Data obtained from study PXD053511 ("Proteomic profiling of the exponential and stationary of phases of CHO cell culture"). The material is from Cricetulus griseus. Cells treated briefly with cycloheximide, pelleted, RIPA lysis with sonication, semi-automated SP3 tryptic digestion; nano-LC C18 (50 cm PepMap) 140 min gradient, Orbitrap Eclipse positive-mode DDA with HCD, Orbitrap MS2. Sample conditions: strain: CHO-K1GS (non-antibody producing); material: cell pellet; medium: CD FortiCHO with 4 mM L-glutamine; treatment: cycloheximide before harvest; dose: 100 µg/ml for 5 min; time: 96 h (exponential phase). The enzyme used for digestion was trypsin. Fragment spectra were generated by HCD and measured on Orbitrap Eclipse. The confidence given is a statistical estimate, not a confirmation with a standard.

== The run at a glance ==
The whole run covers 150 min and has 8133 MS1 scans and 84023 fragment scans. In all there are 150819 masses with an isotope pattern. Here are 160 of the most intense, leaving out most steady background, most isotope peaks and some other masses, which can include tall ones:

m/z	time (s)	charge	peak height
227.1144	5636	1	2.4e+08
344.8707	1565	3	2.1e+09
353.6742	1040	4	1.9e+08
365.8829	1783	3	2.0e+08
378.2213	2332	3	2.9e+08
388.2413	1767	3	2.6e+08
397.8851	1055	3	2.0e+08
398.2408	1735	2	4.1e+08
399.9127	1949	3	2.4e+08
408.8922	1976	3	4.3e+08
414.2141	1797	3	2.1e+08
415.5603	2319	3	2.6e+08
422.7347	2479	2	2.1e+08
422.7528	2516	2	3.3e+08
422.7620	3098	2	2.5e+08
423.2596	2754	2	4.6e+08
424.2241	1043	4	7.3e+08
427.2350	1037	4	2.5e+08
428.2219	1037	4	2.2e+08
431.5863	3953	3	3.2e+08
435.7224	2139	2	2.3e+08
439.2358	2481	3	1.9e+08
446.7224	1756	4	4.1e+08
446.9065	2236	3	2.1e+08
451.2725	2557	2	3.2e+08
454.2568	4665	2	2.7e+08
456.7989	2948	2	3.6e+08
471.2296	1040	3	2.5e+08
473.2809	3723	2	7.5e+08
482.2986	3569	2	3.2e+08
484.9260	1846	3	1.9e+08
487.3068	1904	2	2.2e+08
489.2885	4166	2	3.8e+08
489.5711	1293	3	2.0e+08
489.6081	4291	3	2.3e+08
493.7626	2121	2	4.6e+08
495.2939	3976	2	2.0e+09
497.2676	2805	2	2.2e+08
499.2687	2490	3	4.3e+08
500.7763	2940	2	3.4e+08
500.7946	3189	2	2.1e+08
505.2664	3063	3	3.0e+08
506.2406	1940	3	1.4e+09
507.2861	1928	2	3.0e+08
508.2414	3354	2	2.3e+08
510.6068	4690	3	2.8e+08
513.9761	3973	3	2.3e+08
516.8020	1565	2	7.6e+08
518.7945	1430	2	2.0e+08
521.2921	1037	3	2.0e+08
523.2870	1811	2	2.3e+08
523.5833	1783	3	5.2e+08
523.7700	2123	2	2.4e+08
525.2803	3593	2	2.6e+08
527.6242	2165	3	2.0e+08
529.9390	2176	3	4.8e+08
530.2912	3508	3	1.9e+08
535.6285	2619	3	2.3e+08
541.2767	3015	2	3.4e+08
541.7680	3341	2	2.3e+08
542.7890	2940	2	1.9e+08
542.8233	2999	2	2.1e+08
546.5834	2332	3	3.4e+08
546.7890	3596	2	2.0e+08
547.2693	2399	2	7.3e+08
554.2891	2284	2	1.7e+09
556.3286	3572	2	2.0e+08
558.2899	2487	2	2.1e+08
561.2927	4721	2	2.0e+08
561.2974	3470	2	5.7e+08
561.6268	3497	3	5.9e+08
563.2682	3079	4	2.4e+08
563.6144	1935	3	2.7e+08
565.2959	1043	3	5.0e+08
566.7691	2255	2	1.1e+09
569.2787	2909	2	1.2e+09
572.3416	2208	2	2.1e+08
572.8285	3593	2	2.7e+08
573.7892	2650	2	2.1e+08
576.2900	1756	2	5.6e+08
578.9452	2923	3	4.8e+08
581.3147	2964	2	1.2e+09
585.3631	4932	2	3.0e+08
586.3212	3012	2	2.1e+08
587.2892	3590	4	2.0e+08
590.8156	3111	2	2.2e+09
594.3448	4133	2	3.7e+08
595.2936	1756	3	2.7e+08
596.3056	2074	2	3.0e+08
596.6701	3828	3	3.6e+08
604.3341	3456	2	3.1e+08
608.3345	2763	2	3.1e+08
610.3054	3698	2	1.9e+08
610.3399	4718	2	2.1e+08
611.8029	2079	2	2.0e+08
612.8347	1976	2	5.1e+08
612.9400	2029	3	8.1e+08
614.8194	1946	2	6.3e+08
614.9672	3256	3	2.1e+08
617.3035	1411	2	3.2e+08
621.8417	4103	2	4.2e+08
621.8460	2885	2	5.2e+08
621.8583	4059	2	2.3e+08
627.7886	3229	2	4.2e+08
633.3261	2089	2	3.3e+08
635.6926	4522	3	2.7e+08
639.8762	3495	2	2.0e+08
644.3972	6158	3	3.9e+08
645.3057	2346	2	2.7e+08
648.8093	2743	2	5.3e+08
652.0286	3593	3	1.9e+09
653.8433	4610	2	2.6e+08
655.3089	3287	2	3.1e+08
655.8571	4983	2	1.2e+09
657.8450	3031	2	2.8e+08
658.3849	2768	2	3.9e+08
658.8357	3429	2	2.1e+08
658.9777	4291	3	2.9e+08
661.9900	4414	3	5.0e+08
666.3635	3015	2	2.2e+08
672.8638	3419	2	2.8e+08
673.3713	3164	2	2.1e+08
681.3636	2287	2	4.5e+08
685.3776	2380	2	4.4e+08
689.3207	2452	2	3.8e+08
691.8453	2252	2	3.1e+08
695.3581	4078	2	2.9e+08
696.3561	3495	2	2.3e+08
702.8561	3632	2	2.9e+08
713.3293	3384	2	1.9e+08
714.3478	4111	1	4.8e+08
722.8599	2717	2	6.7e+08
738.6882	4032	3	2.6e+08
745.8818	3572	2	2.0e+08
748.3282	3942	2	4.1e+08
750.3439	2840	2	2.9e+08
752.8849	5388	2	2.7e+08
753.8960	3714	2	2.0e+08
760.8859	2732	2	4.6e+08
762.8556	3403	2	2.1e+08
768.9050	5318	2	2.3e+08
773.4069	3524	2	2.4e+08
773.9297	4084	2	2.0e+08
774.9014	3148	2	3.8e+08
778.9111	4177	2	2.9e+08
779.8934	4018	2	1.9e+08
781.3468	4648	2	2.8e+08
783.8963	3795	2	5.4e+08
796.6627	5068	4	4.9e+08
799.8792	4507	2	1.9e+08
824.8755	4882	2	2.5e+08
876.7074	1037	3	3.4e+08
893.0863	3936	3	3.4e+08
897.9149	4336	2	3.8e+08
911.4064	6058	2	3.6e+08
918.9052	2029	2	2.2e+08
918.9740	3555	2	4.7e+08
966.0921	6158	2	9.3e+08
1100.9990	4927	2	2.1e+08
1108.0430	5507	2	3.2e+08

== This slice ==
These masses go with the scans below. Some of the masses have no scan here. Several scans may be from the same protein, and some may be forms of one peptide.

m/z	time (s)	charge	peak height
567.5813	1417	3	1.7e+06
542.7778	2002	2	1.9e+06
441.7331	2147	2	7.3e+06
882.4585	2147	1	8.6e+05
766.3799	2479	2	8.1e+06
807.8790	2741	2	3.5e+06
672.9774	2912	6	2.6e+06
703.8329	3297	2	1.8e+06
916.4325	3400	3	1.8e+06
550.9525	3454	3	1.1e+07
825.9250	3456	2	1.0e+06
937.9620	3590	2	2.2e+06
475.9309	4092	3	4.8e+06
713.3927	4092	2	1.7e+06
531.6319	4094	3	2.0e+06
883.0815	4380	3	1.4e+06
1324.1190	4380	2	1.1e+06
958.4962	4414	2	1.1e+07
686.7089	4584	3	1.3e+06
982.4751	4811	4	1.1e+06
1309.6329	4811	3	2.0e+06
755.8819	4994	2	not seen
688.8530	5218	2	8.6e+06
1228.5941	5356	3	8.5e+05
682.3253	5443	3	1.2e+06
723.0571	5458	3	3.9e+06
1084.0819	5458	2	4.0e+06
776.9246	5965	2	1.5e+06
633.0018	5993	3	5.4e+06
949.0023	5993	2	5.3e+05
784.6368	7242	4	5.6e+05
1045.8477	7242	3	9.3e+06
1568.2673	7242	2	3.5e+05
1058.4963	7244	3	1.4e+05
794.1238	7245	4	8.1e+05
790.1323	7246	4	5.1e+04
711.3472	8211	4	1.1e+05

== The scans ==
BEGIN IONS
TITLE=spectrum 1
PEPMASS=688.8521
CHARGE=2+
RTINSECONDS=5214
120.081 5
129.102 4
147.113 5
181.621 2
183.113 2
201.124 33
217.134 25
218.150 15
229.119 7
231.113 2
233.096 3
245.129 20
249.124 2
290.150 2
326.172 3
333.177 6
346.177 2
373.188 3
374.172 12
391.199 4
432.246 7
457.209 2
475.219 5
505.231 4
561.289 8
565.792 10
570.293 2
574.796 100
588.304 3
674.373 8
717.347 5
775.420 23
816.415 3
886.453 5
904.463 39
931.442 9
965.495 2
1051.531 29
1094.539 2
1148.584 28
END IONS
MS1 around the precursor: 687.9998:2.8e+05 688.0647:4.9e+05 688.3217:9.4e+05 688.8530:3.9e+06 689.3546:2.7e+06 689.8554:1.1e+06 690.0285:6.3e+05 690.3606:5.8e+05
Annotation: imm F (120.081), y1-H2O+ (129.102), y1+ (147.113), a2+ (201.124), internal PF-CO (217.134), y2+ (218.150), b2+ (229.119), internal PF (245.129), b3+ (326.172), y3+ (333.177), internal PFE (374.172), y4+ (432.246), internal PFET (475.219), y5+ (561.289), y10-H2O++ (565.792), y10++ (574.796), internal PFETL (588.304), y6+ (674.373), internal PFETLE (717.347), y7+ (775.420), b7+ (816.415), y8-H2O+ (886.453), y8+ (904.463), y9+ (1051.531), y10+ (1148.584)
Rank 1: DLPFETLEVDAK, probability 99%
From: Large ribosomal subunit protein mL39 (Mrpl39, A0A9J7K8K4)

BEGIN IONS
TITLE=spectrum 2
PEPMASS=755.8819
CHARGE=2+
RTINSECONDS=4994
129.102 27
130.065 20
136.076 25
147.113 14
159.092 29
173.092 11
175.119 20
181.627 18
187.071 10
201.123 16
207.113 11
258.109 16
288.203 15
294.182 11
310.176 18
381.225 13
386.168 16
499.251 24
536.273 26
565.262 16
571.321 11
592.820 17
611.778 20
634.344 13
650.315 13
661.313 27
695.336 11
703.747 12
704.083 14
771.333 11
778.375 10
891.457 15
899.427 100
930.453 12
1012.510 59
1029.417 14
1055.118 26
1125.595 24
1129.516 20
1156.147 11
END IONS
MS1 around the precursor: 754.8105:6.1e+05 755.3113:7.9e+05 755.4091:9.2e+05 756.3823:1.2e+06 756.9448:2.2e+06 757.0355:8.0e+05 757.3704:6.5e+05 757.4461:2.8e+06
Annotation: imm Y (136.076), y1+ (175.119), b3+ (258.109), y2+ (288.203), b4+ (386.168), b5+ (499.251), y5+ (695.336), y7+ (899.427), y8+ (1012.510), y9+ (1125.595)
Rank 1: AGEQLIGFYDEIR, probability 99%
From: Inter-alpha-trypsin inhibitor heavy chain H5 isoform X2 (Itih5, A0A8C2LCJ3)

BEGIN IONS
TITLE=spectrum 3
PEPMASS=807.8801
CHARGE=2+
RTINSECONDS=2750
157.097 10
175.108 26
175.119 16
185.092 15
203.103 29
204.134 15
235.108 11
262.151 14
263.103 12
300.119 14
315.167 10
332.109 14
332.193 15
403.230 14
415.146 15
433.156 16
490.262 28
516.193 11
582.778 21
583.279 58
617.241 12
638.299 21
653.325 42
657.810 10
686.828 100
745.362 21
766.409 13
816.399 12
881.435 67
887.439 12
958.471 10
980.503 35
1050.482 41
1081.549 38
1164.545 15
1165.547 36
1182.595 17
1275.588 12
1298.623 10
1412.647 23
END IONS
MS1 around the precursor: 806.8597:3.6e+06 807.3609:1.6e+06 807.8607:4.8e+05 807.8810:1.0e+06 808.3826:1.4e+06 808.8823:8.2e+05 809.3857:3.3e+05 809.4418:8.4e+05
Annotation: a2+ (175.108), b2-H2O+ (185.092), b2+ (203.103), y2+ (204.134), b3-H2O+ (300.119), y3-NH3+ (315.167), internal TDD (332.109), y3+ (332.193), y4+ (403.230), b4-H2O+ (415.146), b4+ (433.156), y5+ (490.262), b5-H2O+ (516.193), b6-H2O+ (617.241), y6+ (653.325), y7+ (766.409), y8+ (881.435), y9+ (980.503), y10+ (1081.549), y11+ (1182.595), y13+ (1412.647)
Rank 1: TTDDTTVDIYSAQGK, probability 99%
From: tRNA (guanine(27)-N(2))-dimethyltransferase (Trmt1l, A0A9J7G2V4)

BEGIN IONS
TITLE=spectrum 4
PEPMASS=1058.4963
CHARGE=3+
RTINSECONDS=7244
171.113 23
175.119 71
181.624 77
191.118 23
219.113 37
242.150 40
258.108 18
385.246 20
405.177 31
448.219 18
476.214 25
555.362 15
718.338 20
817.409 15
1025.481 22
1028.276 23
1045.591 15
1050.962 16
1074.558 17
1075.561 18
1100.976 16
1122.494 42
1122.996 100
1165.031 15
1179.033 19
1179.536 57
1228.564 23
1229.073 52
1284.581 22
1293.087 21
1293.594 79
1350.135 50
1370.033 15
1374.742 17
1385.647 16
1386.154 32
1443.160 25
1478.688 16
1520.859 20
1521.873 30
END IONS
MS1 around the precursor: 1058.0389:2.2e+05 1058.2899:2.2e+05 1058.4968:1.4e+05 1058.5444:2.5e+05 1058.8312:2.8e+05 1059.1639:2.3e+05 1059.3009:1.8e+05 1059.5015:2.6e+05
Annotation: y1+ (175.119), a2+ (191.118), b2+ (219.113), internal ADA (258.108), b4+ (405.177), a5+ (448.219), b5+ (476.214), b7+ (718.338), b8+ (817.409), y9+ (1074.558), y9+ iso1 (1075.561), y20++ (1122.494), y20++ iso1 (1122.996), y21++ (1179.033), y22++ (1228.564), y22++ iso1 (1229.073), y23-NH3++ (1284.581), y23++ (1293.087)
Rank 1: AFADALEVIPMALSENSGMNPIQTMTEVR with a calcium ion in place of two protons (+37.947 Da); the site is not settled, probability 40%
From: T-complex protein 1 subunit epsilon (Cct5, G3H7K5), if the peptide is right

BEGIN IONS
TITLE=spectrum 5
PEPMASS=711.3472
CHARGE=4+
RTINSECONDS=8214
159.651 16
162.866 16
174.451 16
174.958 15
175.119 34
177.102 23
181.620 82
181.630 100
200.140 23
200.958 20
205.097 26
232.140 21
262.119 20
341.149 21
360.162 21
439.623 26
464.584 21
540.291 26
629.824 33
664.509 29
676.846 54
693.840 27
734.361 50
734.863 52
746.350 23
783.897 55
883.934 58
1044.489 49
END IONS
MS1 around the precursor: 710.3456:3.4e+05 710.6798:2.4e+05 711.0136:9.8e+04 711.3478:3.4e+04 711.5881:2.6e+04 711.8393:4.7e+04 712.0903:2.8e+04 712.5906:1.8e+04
Annotation: no assignments
Rank 1: unidentified

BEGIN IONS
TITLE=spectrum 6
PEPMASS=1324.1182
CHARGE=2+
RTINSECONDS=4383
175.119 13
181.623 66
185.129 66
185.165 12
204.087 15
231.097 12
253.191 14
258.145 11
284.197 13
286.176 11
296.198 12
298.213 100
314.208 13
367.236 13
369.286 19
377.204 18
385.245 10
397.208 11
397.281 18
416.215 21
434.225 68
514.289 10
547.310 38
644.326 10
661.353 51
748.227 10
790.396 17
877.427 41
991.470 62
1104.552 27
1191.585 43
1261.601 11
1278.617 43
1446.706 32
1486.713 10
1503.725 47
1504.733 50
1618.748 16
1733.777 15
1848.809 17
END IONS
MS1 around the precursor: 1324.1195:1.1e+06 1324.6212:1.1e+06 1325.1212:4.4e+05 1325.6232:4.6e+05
Annotation: b2+ (185.129), internal TE (231.097), y2-H2O+ (258.145), internal ALV (284.197), internal LVT-H2O (296.198), b3+ (298.213), internal LVT (314.208), a4+ (369.286), y3+ (377.204), internal ALVT (385.245), b4+ (397.281), y4-H2O+ (416.215), y4+ (434.225), y5+ (547.310), y6-NH3+ (644.326), y6+ (661.353), y7+ (790.396), y8+ (877.427), y9+ (991.470), y10+ (1104.552), y11+ (1191.585), y12-NH3+ (1261.601), y12+ (1278.617), y14+ (1446.706), y15-NH3+ (1486.713), y15+ (1503.725), y15+ iso1 (1504.733), y16+ (1618.748), y17+ (1733.777), y18+ (1848.809)
Rank 1: LALVTEGDDDDGPASSLNSENLGTEK, probability 99%
From: tRNA (guanine(27)-N(2))-dimethyltransferase (Trmt1l, A0A9J7G2V4)

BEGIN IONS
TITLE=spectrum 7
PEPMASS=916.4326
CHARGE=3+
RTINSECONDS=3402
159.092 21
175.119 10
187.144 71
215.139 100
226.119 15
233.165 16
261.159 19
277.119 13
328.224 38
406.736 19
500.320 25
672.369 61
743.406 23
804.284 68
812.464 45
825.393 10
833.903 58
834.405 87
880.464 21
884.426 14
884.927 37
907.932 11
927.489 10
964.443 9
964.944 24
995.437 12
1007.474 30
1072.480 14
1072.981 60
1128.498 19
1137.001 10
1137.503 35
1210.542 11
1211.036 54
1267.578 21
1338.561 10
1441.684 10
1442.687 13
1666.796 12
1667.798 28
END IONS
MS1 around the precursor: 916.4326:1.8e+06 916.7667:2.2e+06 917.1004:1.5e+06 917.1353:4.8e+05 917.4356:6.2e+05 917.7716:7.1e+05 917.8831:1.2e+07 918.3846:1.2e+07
Annotation: a2+ (187.144), b2+ (215.139), internal PQ (226.119), y2+ (261.159), internal FE (277.119), b3+ (328.224), y6+ (672.369), y7+ (743.406), y15-NH3++ (825.393), y15++ (833.903), y15++ iso1 (834.405), y8+ (880.464), y16++ (884.426), y17++ (964.443), y19++ (1072.480), y20-NH3++ (1128.498), y20++ (1137.001), y21++ (1210.542), y13+ (1441.684), y13+ iso1 (1442.687), y15+ (1666.796)
Rank 1: TLIFESEC[Carbamidomethyl]TPQSQC[Carbamidomethyl]SVHAPSNLNK, probability 99%
From: tRNA (guanine(27)-N(2))-dimethyltransferase (Trmt1l, A0A9J7G2V4)

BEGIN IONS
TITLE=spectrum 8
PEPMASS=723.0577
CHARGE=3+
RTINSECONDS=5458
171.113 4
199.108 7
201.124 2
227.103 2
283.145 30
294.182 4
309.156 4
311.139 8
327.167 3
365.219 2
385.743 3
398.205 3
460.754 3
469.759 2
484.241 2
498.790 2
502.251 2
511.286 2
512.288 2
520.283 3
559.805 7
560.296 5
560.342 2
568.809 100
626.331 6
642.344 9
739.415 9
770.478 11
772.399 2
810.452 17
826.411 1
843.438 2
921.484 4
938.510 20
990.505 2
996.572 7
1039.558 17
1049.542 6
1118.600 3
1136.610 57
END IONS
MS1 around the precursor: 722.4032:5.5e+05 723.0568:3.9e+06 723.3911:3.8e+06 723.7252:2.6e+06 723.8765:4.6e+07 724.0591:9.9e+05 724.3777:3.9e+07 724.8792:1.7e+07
Annotation: b2+ (201.124), y7++ (385.743), b5-H2O+ (484.241), y9++ (498.790), b5+ (502.251), y5+ (560.342), y7+ (770.478), y9+ (996.572)
Rank 1: ISDSVLVDINDPEPLIQTAK, probability 90%
From: T-complex protein 1 subunit epsilon (Cct5, G3H7K5)

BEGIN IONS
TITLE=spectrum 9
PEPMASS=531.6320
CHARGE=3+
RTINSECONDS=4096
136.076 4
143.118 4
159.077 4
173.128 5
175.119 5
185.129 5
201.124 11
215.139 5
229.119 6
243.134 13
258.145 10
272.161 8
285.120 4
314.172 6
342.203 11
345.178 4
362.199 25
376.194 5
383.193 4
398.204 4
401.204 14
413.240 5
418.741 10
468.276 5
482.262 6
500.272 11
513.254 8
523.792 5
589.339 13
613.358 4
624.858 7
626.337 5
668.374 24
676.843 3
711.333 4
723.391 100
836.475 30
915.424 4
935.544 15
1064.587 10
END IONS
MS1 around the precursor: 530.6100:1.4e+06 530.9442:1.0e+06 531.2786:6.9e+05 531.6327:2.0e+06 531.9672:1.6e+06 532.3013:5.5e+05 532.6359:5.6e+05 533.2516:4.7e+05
Annotation: internal SA (159.077), internal IS-CO (173.128), y1+ (175.119), internal AL (185.129), internal IS (201.124), internal LE-CO (215.139), internal EV (229.119), internal LE (243.134), b3+ (258.145), internal ISA (272.161), internal ALE (314.172), internal LEV (342.203), b4+ (345.178), y6++ (362.199), y3+ (376.194), b5-H2O+ (398.204), internal SALE (401.204), internal ALEV (413.240), y7++ (418.741), y8++ (468.276), y4+ (513.254), y9-H2O++ (523.792), y10++ (589.339), y11++ (624.858), y5+ (626.337), y12++ (668.374), y6+ (723.391), y7+ (836.475), y8+ (935.544), y9+ (1064.587)
Rank 1: SGISALEVLPLHNSR, probability 99%
From: Inter-alpha-trypsin inhibitor heavy chain H5 isoform X2 (Itih5, A0A8C2LCJ3)

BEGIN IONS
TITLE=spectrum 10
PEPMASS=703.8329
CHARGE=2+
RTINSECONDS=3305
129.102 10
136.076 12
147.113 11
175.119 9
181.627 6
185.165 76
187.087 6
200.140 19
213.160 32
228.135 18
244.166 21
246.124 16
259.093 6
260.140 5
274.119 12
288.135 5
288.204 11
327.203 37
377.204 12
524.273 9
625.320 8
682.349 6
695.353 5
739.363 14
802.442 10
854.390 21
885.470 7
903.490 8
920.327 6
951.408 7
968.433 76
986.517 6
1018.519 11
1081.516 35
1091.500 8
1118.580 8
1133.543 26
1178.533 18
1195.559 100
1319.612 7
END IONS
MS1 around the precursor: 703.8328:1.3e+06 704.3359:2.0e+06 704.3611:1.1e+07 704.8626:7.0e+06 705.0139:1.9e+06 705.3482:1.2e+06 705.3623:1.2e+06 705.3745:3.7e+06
Annotation: y1+ (175.119), a2+ (246.124), b2+ (274.119), y2+ (288.204), y7+ (802.442), y8+ (903.490), y9+ (1018.519), y10+ (1133.543), y11+ (1319.612)
Rank 1: SWDDTSEQVALR, probability 99%
From: Inter-alpha-trypsin inhibitor heavy chain H5 isoform X2 (Itih5, A0A8C2LCJ3)
Further peaks fit a co-eluting peptide: VINLNDNTFTEK (2+), giving y1+ (147.113), b2+ (213.160), b3+ (327.203), y3+ (377.204), y4+ (524.273), y5+ (625.320), y6+ (739.363), y7+ (854.390), y8+ (968.433), y9+ (1081.516), y10+ (1195.559)

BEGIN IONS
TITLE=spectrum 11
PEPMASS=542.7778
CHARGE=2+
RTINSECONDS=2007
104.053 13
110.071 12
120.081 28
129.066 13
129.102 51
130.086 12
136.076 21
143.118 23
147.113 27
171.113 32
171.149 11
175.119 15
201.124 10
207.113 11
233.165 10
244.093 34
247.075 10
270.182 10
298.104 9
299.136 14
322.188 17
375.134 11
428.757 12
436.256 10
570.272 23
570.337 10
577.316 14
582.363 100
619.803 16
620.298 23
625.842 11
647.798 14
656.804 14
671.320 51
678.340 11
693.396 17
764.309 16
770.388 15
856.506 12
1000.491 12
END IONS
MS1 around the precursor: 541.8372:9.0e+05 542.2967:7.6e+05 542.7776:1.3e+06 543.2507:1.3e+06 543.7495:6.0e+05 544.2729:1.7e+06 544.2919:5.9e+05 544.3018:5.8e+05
Annotation: imm M (104.053), b2+ (129.066), y1-H2O+ (129.102), y1-NH3+ (130.086), y1+ (147.113), b3+ (244.093), b4+ (375.134), internal PGPAL (436.256), y6+ (582.363), y7-NH3+ (693.396)
Rank 1: GADMQPGPALK, probability 99%
From: Inter-alpha-trypsin inhibitor heavy chain H5 isoform X2 (Itih5, A0A8C2LCJ3)

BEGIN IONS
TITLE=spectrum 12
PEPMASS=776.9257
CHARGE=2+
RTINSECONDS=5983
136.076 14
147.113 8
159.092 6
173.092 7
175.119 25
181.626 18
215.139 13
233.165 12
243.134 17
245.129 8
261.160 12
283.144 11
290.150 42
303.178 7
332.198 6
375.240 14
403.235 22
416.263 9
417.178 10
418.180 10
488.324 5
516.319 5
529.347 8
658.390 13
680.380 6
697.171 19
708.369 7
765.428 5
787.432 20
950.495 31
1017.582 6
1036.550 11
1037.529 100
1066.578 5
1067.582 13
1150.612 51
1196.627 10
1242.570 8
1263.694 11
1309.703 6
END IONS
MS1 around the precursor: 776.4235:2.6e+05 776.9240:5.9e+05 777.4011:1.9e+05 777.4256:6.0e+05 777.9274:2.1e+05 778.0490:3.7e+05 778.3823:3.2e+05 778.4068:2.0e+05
Annotation: imm Y (136.076), y1+ (175.119), internal EL-CO (215.139), internal FL-CO (233.165), internal EL (243.134), internal FL (261.160), b3+ (290.150), y2+ (303.178), internal AFL (332.198), a4+ (375.240), b4+ (403.235), y3+ (416.263), a5+ (488.324), b5+ (516.319), y4+ (529.347), y5+ (658.390), y6+ (787.432), y7+ (950.495), y8+ (1037.529), y9+ (1150.612), y10+ (1263.694)
Rank 1: AAFLLSYEELLQR, probability 99%
From: Inter-alpha-trypsin inhibitor heavy chain H5 isoform X2 (Itih5, A0A8C2LCJ3)

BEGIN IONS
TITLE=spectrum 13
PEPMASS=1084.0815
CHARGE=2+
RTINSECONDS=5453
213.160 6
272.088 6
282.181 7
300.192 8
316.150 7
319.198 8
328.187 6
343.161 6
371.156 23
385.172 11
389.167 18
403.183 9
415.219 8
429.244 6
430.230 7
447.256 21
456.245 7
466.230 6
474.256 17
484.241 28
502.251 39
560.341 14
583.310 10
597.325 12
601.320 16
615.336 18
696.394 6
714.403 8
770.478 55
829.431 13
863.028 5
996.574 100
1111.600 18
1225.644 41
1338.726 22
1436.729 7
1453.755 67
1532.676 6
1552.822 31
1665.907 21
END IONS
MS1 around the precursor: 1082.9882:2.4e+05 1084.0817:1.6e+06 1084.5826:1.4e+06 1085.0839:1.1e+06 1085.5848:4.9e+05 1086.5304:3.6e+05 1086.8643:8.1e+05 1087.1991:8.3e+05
The same neutral mass as scan 8, at another charge and at about the same time. The peaks in common include scan 8's b5+, y5+, y7+ and y9+.
Annotation: internal VL (213.160), internal SVL-H2O (282.181), internal SVL (300.192), b3+ (316.150), y3+ (319.198), internal LVD (328.187), internal DIN (343.161), b4-H2O+ (385.172), internal SDSV (389.167), b4+ (403.183), internal DSVL (415.219), y4-H2O+ (429.244), y4-NH3+ (430.230), y4+ (447.256), a5+ (474.256), b5-H2O+ (484.241), b5+ (502.251), y5+ (560.341), b6-H2O+ (597.325), b6+ (615.336), b7-H2O+ (696.394), b7+ (714.403), y7+ (770.478), b8+ (829.431), y9+ (996.574), y10+ (1111.600), y11+ (1225.644), y12+ (1338.726), y13-NH3+ (1436.729), y13+ (1453.755), y14+ (1552.822), y15+ (1665.907)
Rank 1: ISDSVLVDINDPEPLIQTAK, probability 99%
From: T-complex protein 1 subunit epsilon (Cct5, G3H7K5)

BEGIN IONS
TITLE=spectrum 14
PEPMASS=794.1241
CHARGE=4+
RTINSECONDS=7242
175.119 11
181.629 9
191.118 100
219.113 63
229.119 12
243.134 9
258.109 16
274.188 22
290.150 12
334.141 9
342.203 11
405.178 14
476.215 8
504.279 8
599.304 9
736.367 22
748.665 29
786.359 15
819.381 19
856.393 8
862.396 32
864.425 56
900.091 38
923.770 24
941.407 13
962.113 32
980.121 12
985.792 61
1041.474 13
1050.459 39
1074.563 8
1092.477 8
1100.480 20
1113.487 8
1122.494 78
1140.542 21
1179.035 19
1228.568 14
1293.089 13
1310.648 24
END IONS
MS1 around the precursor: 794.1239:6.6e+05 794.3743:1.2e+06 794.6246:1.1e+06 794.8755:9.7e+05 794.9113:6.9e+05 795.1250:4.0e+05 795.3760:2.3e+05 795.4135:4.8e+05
Annotation: y1+ (175.119), a2+ (191.118), b2+ (219.113), internal EV (229.119), internal LE (243.134), internal ADA (258.109), y2+ (274.188), b3+ (290.150), internal FAD (334.141), internal LEV (342.203), b4+ (405.178), b5+ (476.215), y4+ (504.279), y6+ (736.367), y7+ (864.425), y9+ (1074.563), y20-H2O++ (1113.487), y20++ (1122.494), y21++ (1179.035), y22++ (1228.568), y23++ (1293.089)
Rank 1: AFADALEVIPMALSENSGMNPIQTMTEVR with a calcium ion in place of two protons (+37.947 Da); the site is not settled, probability 90%
From: T-complex protein 1 subunit epsilon (Cct5, G3H7K5)

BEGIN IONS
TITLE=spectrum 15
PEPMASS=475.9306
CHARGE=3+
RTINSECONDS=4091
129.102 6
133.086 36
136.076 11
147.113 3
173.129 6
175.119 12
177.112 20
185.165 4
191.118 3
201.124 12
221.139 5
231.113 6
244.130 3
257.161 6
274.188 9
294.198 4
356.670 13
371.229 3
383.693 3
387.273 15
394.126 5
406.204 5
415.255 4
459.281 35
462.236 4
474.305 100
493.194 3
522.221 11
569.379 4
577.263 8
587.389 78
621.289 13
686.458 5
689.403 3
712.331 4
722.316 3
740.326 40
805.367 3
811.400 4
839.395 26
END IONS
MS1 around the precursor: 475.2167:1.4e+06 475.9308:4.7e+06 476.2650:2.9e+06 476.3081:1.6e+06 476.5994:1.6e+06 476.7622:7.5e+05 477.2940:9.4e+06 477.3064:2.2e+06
Annotation: imm Y (136.076), internal IS-CO (173.129), y1+ (175.119), a2+ (191.118), internal IS (201.124), internal KD (244.130), y2-NH3+ (257.161), y2+ (274.188), y5++ (294.198), y3+ (387.273), internal DDY (394.126), b4+ (462.236), y4+ (474.305), internal DDYV (493.194), internal KDDY (522.221), y5-H2O+ (569.379), b5+ (577.263), y5+ (587.389), y6+ (686.458), a6+ (712.331), b6-H2O+ (722.316), b6+ (740.326), a7+ (811.400), b7+ (839.395)
Rank 1: AFKDDYVISLVR, probability 99%
From: Large ribosomal subunit protein mL39 (Mrpl39, A0A9J7K8K4)

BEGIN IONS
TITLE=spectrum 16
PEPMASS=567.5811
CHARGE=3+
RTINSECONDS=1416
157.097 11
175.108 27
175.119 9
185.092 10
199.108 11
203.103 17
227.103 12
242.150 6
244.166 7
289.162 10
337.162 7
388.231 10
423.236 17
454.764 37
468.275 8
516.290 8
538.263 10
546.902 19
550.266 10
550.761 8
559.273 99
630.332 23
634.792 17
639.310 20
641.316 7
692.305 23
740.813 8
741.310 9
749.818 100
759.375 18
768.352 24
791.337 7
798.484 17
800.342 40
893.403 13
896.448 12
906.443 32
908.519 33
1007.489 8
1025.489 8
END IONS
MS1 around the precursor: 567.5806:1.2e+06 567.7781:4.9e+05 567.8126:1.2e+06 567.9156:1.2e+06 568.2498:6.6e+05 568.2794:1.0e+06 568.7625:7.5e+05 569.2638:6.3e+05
Annotation: a2+ (175.108), y1+ (175.119), b2-H2O+ (185.092), b2+ (203.103), y3+ (423.236), y4+ (538.263), y10++ (634.792), y5+ (639.310), y11++ (692.305), y12-H2O++ (740.813), y12-NH3++ (741.310), y12++ (749.818), y6+ (768.352), y13-H2O++ (791.337), y13++ (800.342), y7+ (896.448), y8-H2O+ (1007.489), y8+ (1025.489)
Rank 1: TTDDNEEKETDTFR, probability 99%
From: Inter-alpha-trypsin inhibitor heavy chain H5 isoform X2 (Itih5, A0A8C2LCJ3)

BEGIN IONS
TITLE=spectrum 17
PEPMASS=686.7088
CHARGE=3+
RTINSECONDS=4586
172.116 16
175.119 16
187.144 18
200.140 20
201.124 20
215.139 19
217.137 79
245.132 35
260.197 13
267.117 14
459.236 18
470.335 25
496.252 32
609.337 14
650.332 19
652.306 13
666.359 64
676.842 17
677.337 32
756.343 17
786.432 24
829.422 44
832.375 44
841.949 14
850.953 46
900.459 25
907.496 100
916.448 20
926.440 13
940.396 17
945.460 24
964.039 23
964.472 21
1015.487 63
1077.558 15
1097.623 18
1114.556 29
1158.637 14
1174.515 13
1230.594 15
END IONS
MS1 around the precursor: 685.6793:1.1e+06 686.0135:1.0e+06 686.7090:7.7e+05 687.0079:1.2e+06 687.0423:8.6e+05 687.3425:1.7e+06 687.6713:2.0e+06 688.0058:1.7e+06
Annotation: y3++ (187.144), a2+ (217.137), b2+ (245.132), y2+ (260.197), y4+ (470.335), y11-NH3++ (609.337), y14++ (786.432), y15-H2O++ (841.949), y15++ (850.953), y16++ (907.496), y17++ (964.039), y10+ (1097.623)
Rank 1: MLLESLHHGLDDVQPLIK, probability 90%
From: tRNA (guanine(27)-N(2))-dimethyltransferase (Trmt1l, A0A9J7G2V4)
Further peaks fit a co-eluting peptide: FTHGFQNIVDAYGIGTYR (3+), giving y1+ (175.119), y4+ (496.252), y6+ (666.359), y7+ (829.422), b7+ (832.375), y8+ (900.459), b8+ (945.460), y9+ (1015.487), y10+ (1114.556), b11+ (1230.594)

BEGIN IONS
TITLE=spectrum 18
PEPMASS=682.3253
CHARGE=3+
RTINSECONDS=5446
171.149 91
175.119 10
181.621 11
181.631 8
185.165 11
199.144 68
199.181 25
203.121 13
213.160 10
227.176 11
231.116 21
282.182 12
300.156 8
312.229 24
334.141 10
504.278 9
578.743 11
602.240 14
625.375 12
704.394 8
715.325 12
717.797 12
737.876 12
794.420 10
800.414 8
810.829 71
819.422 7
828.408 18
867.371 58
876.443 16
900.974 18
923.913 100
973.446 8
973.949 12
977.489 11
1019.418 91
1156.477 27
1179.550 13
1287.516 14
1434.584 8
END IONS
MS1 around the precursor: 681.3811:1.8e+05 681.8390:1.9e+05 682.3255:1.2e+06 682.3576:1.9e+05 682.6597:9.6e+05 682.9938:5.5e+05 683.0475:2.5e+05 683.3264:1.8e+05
Annotation: no assignments
Rank 1: no peptide assigned

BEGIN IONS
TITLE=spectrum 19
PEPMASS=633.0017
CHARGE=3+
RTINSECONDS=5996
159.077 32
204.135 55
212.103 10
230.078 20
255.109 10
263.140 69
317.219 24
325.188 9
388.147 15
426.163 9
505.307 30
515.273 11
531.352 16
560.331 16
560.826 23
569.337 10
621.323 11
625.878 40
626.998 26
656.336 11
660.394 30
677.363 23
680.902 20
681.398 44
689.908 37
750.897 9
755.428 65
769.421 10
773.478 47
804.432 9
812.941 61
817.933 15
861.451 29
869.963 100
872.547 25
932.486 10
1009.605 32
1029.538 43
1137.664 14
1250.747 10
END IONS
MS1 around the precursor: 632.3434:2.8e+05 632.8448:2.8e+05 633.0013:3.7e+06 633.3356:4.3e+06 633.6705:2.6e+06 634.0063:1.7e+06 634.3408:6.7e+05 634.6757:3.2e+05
Annotation: b2+ (159.077), y2+ (204.135), internal ND (230.078), b3-H2O+ (255.109), y3+ (317.219), b4+ (388.147), y9++ (505.307), y5+ (531.352), y10-H2O++ (560.331), y10-NH3++ (560.826), y10++ (569.337), y11++ (625.878), precursor-H2O+++ (626.998), y6+ (660.394), y12-H2O++ (680.902), y12-NH3++ (681.398), y12++ (689.908), y13++ (755.428), y7+ (773.478), y14-NH3++ (804.432), y14++ (812.941), y15-NH3++ (861.451), y15++ (869.963), y8+ (872.547), y9+ (1009.605), y10+ (1137.664), y11+ (1250.747)
Rank 1: GTNDMQLQHVIETLIGK, probability 99%
From: T-complex protein 1 subunit epsilon (Cct5, G3H7K5)
Further peaks fit a co-eluting peptide: LGLDFPNLPYLIDGSHK (3+), giving y6+ (656.336), y7+ (769.421), y8+ (932.486), y9+ (1029.538)

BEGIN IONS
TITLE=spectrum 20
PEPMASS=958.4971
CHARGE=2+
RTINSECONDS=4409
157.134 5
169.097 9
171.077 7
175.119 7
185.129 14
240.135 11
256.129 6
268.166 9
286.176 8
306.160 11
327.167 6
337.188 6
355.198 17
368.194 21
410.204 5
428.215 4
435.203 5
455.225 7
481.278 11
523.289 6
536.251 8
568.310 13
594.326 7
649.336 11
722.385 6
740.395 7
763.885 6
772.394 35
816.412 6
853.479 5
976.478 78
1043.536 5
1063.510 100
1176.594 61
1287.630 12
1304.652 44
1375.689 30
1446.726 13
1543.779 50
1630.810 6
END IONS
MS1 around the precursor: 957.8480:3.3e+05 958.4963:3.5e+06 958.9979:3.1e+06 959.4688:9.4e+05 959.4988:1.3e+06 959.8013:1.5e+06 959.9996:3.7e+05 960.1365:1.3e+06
Annotation: a2+ (157.134), internal PA (169.097), y1+ (175.119), b2+ (185.129), internal PAA (240.135), internal SPA (256.129), b3-H2O+ (268.166), b3+ (286.176), y2+ (306.160), internal SPAA (327.167), b4-H2O+ (355.198), internal PAAQ (368.194), y3+ (435.203), internal PAAQL (481.278), b6-H2O+ (523.289), y4+ (536.251), internal PAAQLS (568.310), b7-H2O+ (594.326), y5+ (649.336), b8-H2O+ (722.385), b8+ (740.395), y14-NH3++ (763.885), y14++ (772.394), b9+ (853.479), y8+ (976.478), y9+ (1063.510), y10+ (1176.594), y11-NH3+ (1287.630), y11+ (1304.652), y12+ (1375.689), y13+ (1446.726), y14+ (1543.779), y15+ (1630.810)
Rank 1: IATSPAAQLSPTELTEMR, probability 99%
From: Large ribosomal subunit protein mL39 (Mrpl39, A0A9J7K8K4)

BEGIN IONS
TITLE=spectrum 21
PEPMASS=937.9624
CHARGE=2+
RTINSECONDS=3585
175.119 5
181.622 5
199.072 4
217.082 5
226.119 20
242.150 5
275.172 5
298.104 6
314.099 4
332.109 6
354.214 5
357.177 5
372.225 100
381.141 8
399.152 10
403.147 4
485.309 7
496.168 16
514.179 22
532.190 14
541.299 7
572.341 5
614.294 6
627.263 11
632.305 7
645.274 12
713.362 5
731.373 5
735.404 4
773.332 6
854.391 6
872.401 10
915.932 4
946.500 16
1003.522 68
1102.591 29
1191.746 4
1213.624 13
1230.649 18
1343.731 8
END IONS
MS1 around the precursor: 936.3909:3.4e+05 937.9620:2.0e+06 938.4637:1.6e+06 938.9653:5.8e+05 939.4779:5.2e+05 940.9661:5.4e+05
Annotation: internal DT-H2O (199.072), internal DT (217.082), internal PQ (226.119), internal IQ (242.150), y2+ (275.172), b3-H2O+ (298.104), internal DTD-H2O (314.099), internal DTD (332.109), y3-H2O+ (354.214), internal DIQ (357.177), y3+ (372.225), b4-H2O+ (399.152), internal ADTD (403.147), y4+ (485.309), b5-H2O+ (514.179), b5+ (532.190), y5+ (572.341), b6-H2O+ (627.263), b6+ (645.274), y6+ (735.404), b7+ (773.332), b8-H2O+ (854.391), b8+ (872.401), y8+ (946.500), y9+ (1003.522), y10+ (1102.591), y11-NH3+ (1213.624), y11+ (1230.649), y12+ (1343.731)
Rank 1: EADTDIQVGPNYSIPQK, probability 99%
From: tRNA (guanine(27)-N(2))-dimethyltransferase (Trmt1l, A0A9J7G2V4)

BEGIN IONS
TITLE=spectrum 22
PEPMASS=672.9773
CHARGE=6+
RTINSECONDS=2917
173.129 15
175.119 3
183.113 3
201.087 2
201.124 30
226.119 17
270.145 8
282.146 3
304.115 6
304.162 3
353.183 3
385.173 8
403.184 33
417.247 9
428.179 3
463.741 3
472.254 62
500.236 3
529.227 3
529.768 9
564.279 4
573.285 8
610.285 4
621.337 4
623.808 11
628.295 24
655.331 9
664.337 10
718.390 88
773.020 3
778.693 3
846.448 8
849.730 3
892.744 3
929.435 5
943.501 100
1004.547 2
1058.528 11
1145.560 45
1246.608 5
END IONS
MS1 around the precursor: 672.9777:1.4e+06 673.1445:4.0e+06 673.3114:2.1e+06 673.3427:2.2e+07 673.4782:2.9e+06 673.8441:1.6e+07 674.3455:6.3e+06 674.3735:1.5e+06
Annotation: no assignments
Rank 1: unidentified
Part of the spectrum fits: VTSDPQPGFLER (2+), giving y1+ (175.119), b2+ (201.124), y2+ (304.162), b4+ (403.184), y3+ (417.247), b5+ (500.236), y5+ (621.337), b6+ (628.295), y6+ (718.390), y7+ (846.448), b9+ (929.435), y8+ (943.501), y9+ (1058.528), y10+ (1145.560), y11+ (1246.608)

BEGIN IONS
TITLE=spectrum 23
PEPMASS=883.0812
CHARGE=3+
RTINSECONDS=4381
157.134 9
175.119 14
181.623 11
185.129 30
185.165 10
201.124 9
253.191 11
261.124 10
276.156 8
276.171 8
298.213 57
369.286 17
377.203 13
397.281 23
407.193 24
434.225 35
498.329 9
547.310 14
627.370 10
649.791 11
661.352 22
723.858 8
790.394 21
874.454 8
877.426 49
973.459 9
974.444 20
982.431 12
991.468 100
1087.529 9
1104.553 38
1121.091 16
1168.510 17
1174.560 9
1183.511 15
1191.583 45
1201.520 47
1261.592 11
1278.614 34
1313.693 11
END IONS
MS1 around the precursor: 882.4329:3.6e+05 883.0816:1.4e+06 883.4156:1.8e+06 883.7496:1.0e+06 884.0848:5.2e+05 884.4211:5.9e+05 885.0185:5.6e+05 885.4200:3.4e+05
The same neutral mass as scan 6, in a different charge state and at about the same time. The peaks in common include scan 6's y5+, y6+, y7+, y8+, y9+, y10+, y11+ and y12+.
Annotation: a2+ (157.134), b2+ (185.129), internal VT (201.124), y2+ (276.156), b3+ (298.213), a4+ (369.286), y3+ (377.203), b4+ (397.281), y4+ (434.225), b5+ (498.329), y5+ (547.310), b6+ (627.370), y6+ (661.352), y14++ (723.858), y7+ (790.394), y8+ (877.426), y9-H2O+ (973.459), y9-NH3+ (974.444), y19++ (982.431), y9+ (991.468), y10-NH3+ (1087.529), y10+ (1104.553), y11-NH3+ (1174.560), b12-H2O+ (1183.511), y11+ (1191.583), b12+ (1201.520), y12-NH3+ (1261.592), y12+ (1278.614)
Rank 1: LALVTEGDDDDGPASSLNSENLGTEK, probability 99%
From: tRNA (guanine(27)-N(2))-dimethyltransferase (Trmt1l, A0A9J7G2V4)

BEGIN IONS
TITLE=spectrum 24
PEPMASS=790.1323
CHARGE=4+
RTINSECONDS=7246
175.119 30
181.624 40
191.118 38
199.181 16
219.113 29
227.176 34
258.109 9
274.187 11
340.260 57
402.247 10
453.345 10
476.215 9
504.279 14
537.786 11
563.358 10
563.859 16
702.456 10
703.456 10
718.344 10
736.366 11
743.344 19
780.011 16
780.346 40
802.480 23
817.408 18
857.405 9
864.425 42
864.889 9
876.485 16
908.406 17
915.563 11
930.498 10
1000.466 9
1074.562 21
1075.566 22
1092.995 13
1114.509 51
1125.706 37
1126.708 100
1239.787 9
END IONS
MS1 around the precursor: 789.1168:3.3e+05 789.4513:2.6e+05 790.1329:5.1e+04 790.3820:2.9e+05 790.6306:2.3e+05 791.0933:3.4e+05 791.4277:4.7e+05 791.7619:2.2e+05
Compared with scan 14, this peptide measures about 15.97 Da lighter. The peaks in common include that scan's b2+, b5+, y1+, y2+, y4+, y6+, y7+ and y9+. Shifted by that mass, divided by the ion's charge: scan 14's y20++ to 1114.509.
Annotation: y1+ (175.119), a2+ (191.118), b2+ (219.113), internal ADA (258.109), y2+ (274.187), b5+ (476.215), y4+ (504.279), y9++ (537.786), b7+ (718.344), y6+ (736.366), b8+ (817.408), y7+ (864.425), y15++ (864.889), y16++ (908.406), b9+ (930.498), y18++ (1000.466), y9+ (1074.562), y9+ iso1 (1075.566), y20++ (1114.509)
Rank 1: AFADALEVIPMALSENSGMNPIQTMTEVR plus a sodium ion in place of a proton (+21.982 Da), site not determined, probability 90%
From: T-complex protein 1 subunit epsilon (Cct5, G3H7K5)

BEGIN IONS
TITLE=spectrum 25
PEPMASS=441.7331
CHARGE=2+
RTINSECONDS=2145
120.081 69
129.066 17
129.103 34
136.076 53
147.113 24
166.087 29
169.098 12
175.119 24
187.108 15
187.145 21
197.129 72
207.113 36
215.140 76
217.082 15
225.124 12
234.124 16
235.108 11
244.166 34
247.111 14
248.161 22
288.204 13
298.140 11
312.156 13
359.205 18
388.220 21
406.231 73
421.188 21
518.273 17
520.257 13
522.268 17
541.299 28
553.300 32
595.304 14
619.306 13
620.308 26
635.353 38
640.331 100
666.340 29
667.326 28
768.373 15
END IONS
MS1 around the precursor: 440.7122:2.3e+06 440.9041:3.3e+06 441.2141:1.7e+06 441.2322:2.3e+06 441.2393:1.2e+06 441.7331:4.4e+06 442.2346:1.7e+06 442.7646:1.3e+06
Annotation: imm F (120.081), y1-H2O+ (129.103), y1+ (147.113), a2+ (215.140), b2-H2O+ (225.124), y2+ (248.161), b3-H2O+ (312.156), y4-H2O+ (388.220), y4+ (406.231), y5+ (553.300), y6+ (640.331)
Rank 1: EISFGTTK, probability 99%
From: T-complex protein 1 subunit epsilon (Cct5, G3H7K5)

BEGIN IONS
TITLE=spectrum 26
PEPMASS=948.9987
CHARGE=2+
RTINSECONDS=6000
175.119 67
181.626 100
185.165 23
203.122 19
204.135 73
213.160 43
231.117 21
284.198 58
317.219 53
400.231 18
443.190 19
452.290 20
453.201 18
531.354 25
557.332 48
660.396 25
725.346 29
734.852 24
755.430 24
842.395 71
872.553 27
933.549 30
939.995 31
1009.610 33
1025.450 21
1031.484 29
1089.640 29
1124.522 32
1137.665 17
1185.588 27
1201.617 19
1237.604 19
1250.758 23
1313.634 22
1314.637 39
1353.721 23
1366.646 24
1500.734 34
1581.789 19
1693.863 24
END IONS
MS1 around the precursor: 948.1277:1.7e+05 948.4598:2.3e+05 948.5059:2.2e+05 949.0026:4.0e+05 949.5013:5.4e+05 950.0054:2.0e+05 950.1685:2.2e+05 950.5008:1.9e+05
Same neutral mass as scan 19, at another charge and at about the same time. The peaks in common include scan 19's y3+, y5+, y6+, y8+, y9+, y10+, y11+ and y13++.
Annotation: y2+ (204.135), internal LIG (284.198), y3+ (317.219), y5+ (531.354), y6+ (660.396), b13-H2O++ (725.346), y13++ (755.430), y8+ (872.553), precursor-H2O++ (939.995), y9+ (1009.610), b9+ (1025.450), b10+ (1124.522), y10+ (1137.665), b11+ (1237.604), y11+ (1250.758), b12+ (1366.646), b15+ (1693.863)
Rank 1: GTNDMQLQHVIETLIGK, probability 99%
From: T-complex protein 1 subunit epsilon (Cct5, G3H7K5)

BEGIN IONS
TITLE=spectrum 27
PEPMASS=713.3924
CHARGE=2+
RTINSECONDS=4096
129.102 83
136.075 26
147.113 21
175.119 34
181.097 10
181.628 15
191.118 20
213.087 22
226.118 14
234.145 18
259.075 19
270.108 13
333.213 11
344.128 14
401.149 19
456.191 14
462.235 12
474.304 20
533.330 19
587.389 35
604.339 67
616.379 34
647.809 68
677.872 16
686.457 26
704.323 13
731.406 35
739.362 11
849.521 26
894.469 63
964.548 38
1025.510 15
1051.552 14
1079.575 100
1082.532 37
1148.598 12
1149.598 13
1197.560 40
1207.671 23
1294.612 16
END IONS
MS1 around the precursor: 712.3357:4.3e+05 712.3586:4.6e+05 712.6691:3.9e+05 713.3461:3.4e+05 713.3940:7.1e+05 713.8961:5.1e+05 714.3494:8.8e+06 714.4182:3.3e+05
Same neutral mass as scan 15, in a different charge state and at about the same time. The peaks in common include that scan's b4+, y1+, y4+, y5+ and y6+.
Annotation: imm Y (136.075), y1+ (175.119), a2+ (191.118), b4+ (462.235), y4+ (474.304), y5+ (587.389), y10++ (604.339), y11++ (677.872), y6+ (686.457), y7+ (849.521), y8+ (964.548), y9+ (1079.575), y10+ (1207.671)
Rank 1: AFKDDYVISLVR, probability 99%
From: Large ribosomal subunit protein mL39 (Mrpl39, A0A9J7K8K4)

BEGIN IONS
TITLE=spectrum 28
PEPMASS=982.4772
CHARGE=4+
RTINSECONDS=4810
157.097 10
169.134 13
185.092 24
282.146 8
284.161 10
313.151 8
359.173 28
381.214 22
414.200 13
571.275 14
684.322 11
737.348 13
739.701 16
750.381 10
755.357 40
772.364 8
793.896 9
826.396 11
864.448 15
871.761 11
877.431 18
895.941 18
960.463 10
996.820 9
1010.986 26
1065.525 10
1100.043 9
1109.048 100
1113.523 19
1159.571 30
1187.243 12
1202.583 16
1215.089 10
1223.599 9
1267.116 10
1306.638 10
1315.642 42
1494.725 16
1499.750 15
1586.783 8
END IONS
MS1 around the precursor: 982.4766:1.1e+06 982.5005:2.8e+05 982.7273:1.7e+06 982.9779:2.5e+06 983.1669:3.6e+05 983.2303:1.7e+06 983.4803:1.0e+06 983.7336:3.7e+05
Annotation: a2+ (157.097), b2+ (185.092), b3+ (282.146), internal SPV (284.161), internal PSQ (313.151), internal PFN (359.173), internal PSPV (381.214), internal PSQT (414.200), internal PVSSEA (571.275), y20+++ (739.701), y13++ (750.381), y14++ (793.896), y7+ (864.448), y24+++ (877.431), y16++ (895.941), y17++ (960.463), y27+++ (996.820), y18++ (1010.986), y9+ (1065.525), y20-H2O++ (1100.043), y20++ (1109.048), y21++ (1159.571), y10+ (1202.583), y22-NH3++ (1215.089), y22++ (1223.599), y23++ (1267.116), y24-H2O++ (1306.638), y24++ (1315.642), y27++ (1494.725), y13+ (1499.750), y14+ (1586.783)
Rank 1: [Acetyl]-AAPSPVSSEAPFNPSQTPVTEGFSPTVHSNPETFKDK, probability 90%
From: HIG1 domain family member 2A (Higd2a, G3H195)

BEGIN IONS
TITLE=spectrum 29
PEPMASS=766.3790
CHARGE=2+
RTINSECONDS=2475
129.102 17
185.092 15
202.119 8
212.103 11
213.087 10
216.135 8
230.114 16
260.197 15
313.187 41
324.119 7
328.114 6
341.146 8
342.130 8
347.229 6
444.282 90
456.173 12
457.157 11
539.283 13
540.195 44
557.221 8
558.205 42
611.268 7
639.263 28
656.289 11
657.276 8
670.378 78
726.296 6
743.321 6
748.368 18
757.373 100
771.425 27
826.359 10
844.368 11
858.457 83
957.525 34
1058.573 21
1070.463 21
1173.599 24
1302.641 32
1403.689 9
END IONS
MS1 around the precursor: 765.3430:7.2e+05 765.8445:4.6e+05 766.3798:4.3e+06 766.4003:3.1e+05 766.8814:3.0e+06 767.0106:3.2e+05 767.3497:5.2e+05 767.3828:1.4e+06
Annotation: internal PS (185.092), a2+ (202.119), b2-H2O+ (212.103), b2-NH3+ (213.087), internal SK (216.135), b2+ (230.114), y2+ (260.197), internal PSK (313.187), b3-H2O+ (341.146), b3-NH3+ (342.130), y3+ (347.229), y4+ (444.282), b4-H2O+ (456.173), b4-NH3+ (457.157), internal PEPSK (539.283), b5-H2O+ (557.221), b5-NH3+ (558.205), b6-H2O+ (656.289), b6-NH3+ (657.276), y6+ (670.378), b7-H2O+ (743.321), precursor-H2O++ (757.373), y7+ (771.425), b8-H2O+ (844.368), y8+ (858.457), y9+ (957.525), y10+ (1058.573), b10-H2O+ (1070.463), y11+ (1173.599), y12+ (1302.641), y13+ (1403.689)
Rank 1: QTEDTVSTPEPSKI, probability 99%
From: Large ribosomal subunit protein mL39 (Mrpl39, A0A9J7K8K4)

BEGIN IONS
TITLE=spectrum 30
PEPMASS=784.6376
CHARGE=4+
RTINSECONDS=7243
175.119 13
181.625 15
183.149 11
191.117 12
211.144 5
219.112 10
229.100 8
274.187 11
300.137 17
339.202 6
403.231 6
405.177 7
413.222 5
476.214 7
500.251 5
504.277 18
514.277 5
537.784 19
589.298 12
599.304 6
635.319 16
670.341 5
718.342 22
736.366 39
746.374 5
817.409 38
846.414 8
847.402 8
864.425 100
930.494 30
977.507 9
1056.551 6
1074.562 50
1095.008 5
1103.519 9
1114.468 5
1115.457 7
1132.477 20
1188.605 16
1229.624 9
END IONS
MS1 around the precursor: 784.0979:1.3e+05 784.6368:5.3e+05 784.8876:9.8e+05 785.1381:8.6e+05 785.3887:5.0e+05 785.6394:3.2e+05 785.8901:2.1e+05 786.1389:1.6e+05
Relative to scan 24, this peptide measures about 21.98 Da lighter. The peaks in common include that scan's b9+, y1+, y2+, y4+, y6+, y7+, y9+ and y9++. Moved by the same mass, divided by the ion's charge: that scan's y20++ to 1103.519.
Annotation: y1+ (175.119), internal IP-CO (183.149), a2+ (191.117), internal IP (211.144), b2+ (219.112), internal PM (229.100), y2+ (274.187), internal PMA (300.137), internal PIQ (339.202), y3+ (403.231), b4+ (405.177), internal IPMA (413.222), b5+ (476.214), internal PMALS (500.251), y4+ (504.277), y9++ (537.784), b6+ (589.298), y5+ (635.319), b7+ (718.342), y6+ (736.366), b8+ (817.409), y7-H2O+ (846.414), y7-NH3+ (847.402), y7+ (864.425), b9+ (930.494), y8+ (977.507), y9-H2O+ (1056.551), y9+ (1074.562), y20-NH3++ (1095.008), y20++ (1103.519), y10+ (1188.605), b12+ (1229.624)
Rank 1: AFADALEVIPMALSENSGMNPIQTMTEVR, probability 99%
From: T-complex protein 1 subunit epsilon (Cct5, G3H7K5)

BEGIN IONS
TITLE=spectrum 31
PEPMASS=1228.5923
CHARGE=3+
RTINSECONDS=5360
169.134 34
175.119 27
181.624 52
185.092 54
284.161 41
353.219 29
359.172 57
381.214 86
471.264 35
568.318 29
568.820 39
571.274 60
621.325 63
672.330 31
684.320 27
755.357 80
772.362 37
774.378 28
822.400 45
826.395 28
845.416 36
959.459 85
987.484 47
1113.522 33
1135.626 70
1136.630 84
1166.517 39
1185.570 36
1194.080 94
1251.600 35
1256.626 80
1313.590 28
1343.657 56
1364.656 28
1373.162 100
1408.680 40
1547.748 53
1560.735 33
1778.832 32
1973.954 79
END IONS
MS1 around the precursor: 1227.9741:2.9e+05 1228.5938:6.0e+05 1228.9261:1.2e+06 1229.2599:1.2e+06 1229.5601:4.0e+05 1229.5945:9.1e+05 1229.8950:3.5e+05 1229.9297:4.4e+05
Compared with scan 28, this peptide measures about 243.12 Da lighter. Shared peaks include scan 28's b2+. Moved by the same mass: that scan's y7+ to 621.325 (y5+ here), y9+ to 822.400 (y7+ here), y10+ to 959.459 (y8+ here), y13+ to 1256.626 (y11+ here), y14+ to 1343.657 (y12+ here).
Annotation: b2+ (185.092), internal SPV (284.161), internal PFN (359.172), internal PSPV (381.214), internal PVSSEA (571.274), y5+ (621.325), y12++ (672.330), y14++ (774.378), y7+ (822.400), y8+ (959.459), y18++ (987.484), y22-NH3++ (1185.570), y22++ (1194.080), y11+ (1256.626), y12+ (1343.657), y25-NH3++ (1364.656), y25++ (1373.162), y26++ (1408.680), y14+ (1547.748), y18+ (1973.954)
Rank 1: [Acetyl]-AAPSPVSSEAPFNPSQTPVTEGFSPTVHSNPETFK, probability 90%
From: HIG1 domain family member 2A (Higd2a, G3H195)

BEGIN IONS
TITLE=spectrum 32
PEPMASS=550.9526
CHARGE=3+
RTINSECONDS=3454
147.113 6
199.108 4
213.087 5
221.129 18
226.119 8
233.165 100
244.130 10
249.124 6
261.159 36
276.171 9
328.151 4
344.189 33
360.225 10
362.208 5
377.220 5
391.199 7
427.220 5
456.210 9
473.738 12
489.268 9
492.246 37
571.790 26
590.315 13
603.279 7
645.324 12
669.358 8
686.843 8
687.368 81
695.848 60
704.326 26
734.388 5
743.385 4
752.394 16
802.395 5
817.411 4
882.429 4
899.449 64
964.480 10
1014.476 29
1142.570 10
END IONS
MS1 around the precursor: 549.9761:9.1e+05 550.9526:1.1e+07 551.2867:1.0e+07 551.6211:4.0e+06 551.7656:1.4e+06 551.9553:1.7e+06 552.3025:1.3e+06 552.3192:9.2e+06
Annotation: y1+ (147.113), internal PT (199.108), internal DP (213.087), internal TF-CO (221.129), a2+ (233.165), y2-NH3+ (244.130), internal TF (249.124), b2+ (261.159), internal FK (276.171), internal PTE (328.151), y6++ (344.189), y3+ (360.225), b3+ (362.208), internal TFK (377.220), internal FKD (391.199), internal PTEV (427.220), internal KDPD (456.210), b8-H2O++ (473.738), y4+ (489.268), internal TFKD (492.246), y10++ (571.790), y5+ (590.315), y11++ (645.324), y6-H2O+ (669.358), b12-H2O++ (686.843), y6+ (687.368), b12++ (695.848), b6-H2O+ (734.388), y13-H2O++ (743.385), b6+ (752.394), y7+ (802.395), y8-NH3+ (882.429), y8+ (899.449), b8+ (964.480), y9+ (1014.476), y10+ (1142.570)
Rank 1: FLTFKDPDPTEVNK, probability 99%
From: Large ribosomal subunit protein mL39 (Mrpl39, A0A9J7K8K4)

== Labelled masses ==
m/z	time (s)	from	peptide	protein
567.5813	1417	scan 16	TTDDNEEKETDTFR	Itih5
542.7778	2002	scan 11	GADMQPGPALK	Itih5
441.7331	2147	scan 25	EISFGTTK	Cct5
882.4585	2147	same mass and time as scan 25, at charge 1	EISFGTTK	Cct5
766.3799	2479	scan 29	QTEDTVSTPEPSKI	Mrpl39
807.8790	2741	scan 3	TTDDTTVDIYSAQGK	Trmt1l
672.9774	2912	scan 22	unknown	-
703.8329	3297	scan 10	SWDDTSEQVALR	Itih5
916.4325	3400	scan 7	TLIFESEC[Carbamidomethyl]TPQSQC[Carbamidomethyl]SVHAPSNLNK	Trmt1l
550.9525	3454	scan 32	FLTFKDPDPTEVNK	Mrpl39
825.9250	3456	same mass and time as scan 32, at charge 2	FLTFKDPDPTEVNK	Mrpl39
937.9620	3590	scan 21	EADTDIQVGPNYSIPQK	Trmt1l
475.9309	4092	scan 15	AFKDDYVISLVR	Mrpl39
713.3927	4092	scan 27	AFKDDYVISLVR	Mrpl39
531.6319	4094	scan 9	SGISALEVLPLHNSR	Itih5
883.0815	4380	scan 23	LALVTEGDDDDGPASSLNSENLGTEK	Trmt1l
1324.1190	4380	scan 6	LALVTEGDDDDGPASSLNSENLGTEK	Trmt1l
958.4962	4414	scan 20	IATSPAAQLSPTELTEMR	Mrpl39
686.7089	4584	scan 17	MLLESLHHGLDDVQPLIK	Trmt1l
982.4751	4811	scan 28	[Acetyl]-AAPSPVSSEAPFNPSQTPVTEGFSPTVHSNPETFKDK	Higd2a
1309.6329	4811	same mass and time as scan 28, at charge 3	[Acetyl]-AAPSPVSSEAPFNPSQTPVTEGFSPTVHSNPETFKDK	Higd2a
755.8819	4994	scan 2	AGEQLIGFYDEIR	Itih5
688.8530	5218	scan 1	DLPFETLEVDAK	Mrpl39
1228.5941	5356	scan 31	[Acetyl]-AAPSPVSSEAPFNPSQTPVTEGFSPTVHSNPETFK	Higd2a
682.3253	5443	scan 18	unknown	-
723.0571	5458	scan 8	ISDSVLVDINDPEPLIQTAK	Cct5
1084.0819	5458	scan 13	ISDSVLVDINDPEPLIQTAK	Cct5
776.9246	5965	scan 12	AAFLLSYEELLQR	Itih5
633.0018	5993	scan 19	GTNDMQLQHVIETLIGK	Cct5
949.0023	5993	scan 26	GTNDMQLQHVIETLIGK	Cct5
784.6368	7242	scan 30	AFADALEVIPMALSENSGMNPIQTMTEVR	Cct5
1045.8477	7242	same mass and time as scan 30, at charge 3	AFADALEVIPMALSENSGMNPIQTMTEVR	Cct5
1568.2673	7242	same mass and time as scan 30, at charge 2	AFADALEVIPMALSENSGMNPIQTMTEVR	Cct5
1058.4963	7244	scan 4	AFADALEVIPMALSENSGMNPIQTMTEVR with a calcium ion in place of two protons (+37.947 Da); the site is not settled (only a guess)	Cct5, if the peptide is right
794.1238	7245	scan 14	AFADALEVIPMALSENSGMNPIQTMTEVR with a calcium ion in place of two protons (+37.947 Da); the site is not settled	Cct5
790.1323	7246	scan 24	AFADALEVIPMALSENSGMNPIQTMTEVR, carrying a sodium ion in place of a proton (+21.982 Da) at an undetermined site	Cct5
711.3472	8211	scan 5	unknown	-

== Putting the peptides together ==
- Scans 1, 15, 20, 27, 29 and 32: 5 peptides of Large ribosomal subunit protein mL39 (Mrpl39, A0A9J7K8K4). These scans cover residues 48-65, 148-161, 178-189, 234-245 and 352-365 of its 365 residues.
- Scans 2, 9, 10, 11, 12 and 16: 6 peptides of Inter-alpha-trypsin inhibitor heavy chain H5 isoform X2 (Itih5, A0A8C2LCJ3). These scans cover residues 23-34, 129-142, 153-165, 195-209, 467-479 and 654-664 of its 952 residues.
- Scans 3, 6, 7, 17, 21 and 23: 5 peptides of tRNA (guanine(27)-N(2))-dimethyltransferase (Trmt1l, A0A9J7G2V4). These scans cover residues 95-120, 234-250, 545-586 and 596-610 of its 734 residues.
- Scans 8, 13, 14, 19, 24, 25, 26 and 30: 4 peptides of T-complex protein 1 subunit epsilon (Cct5, G3H7K5). These scans cover residues 151-170, 361-368, 450-478 and 497-513 of its 541 residues. Scan 4 may belong here too.
- Scans 28 and 31: 2 peptides of HIG1 domain family member 2A (Higd2a, G3H195). These scans cover residues 2-38 of its 106 residues.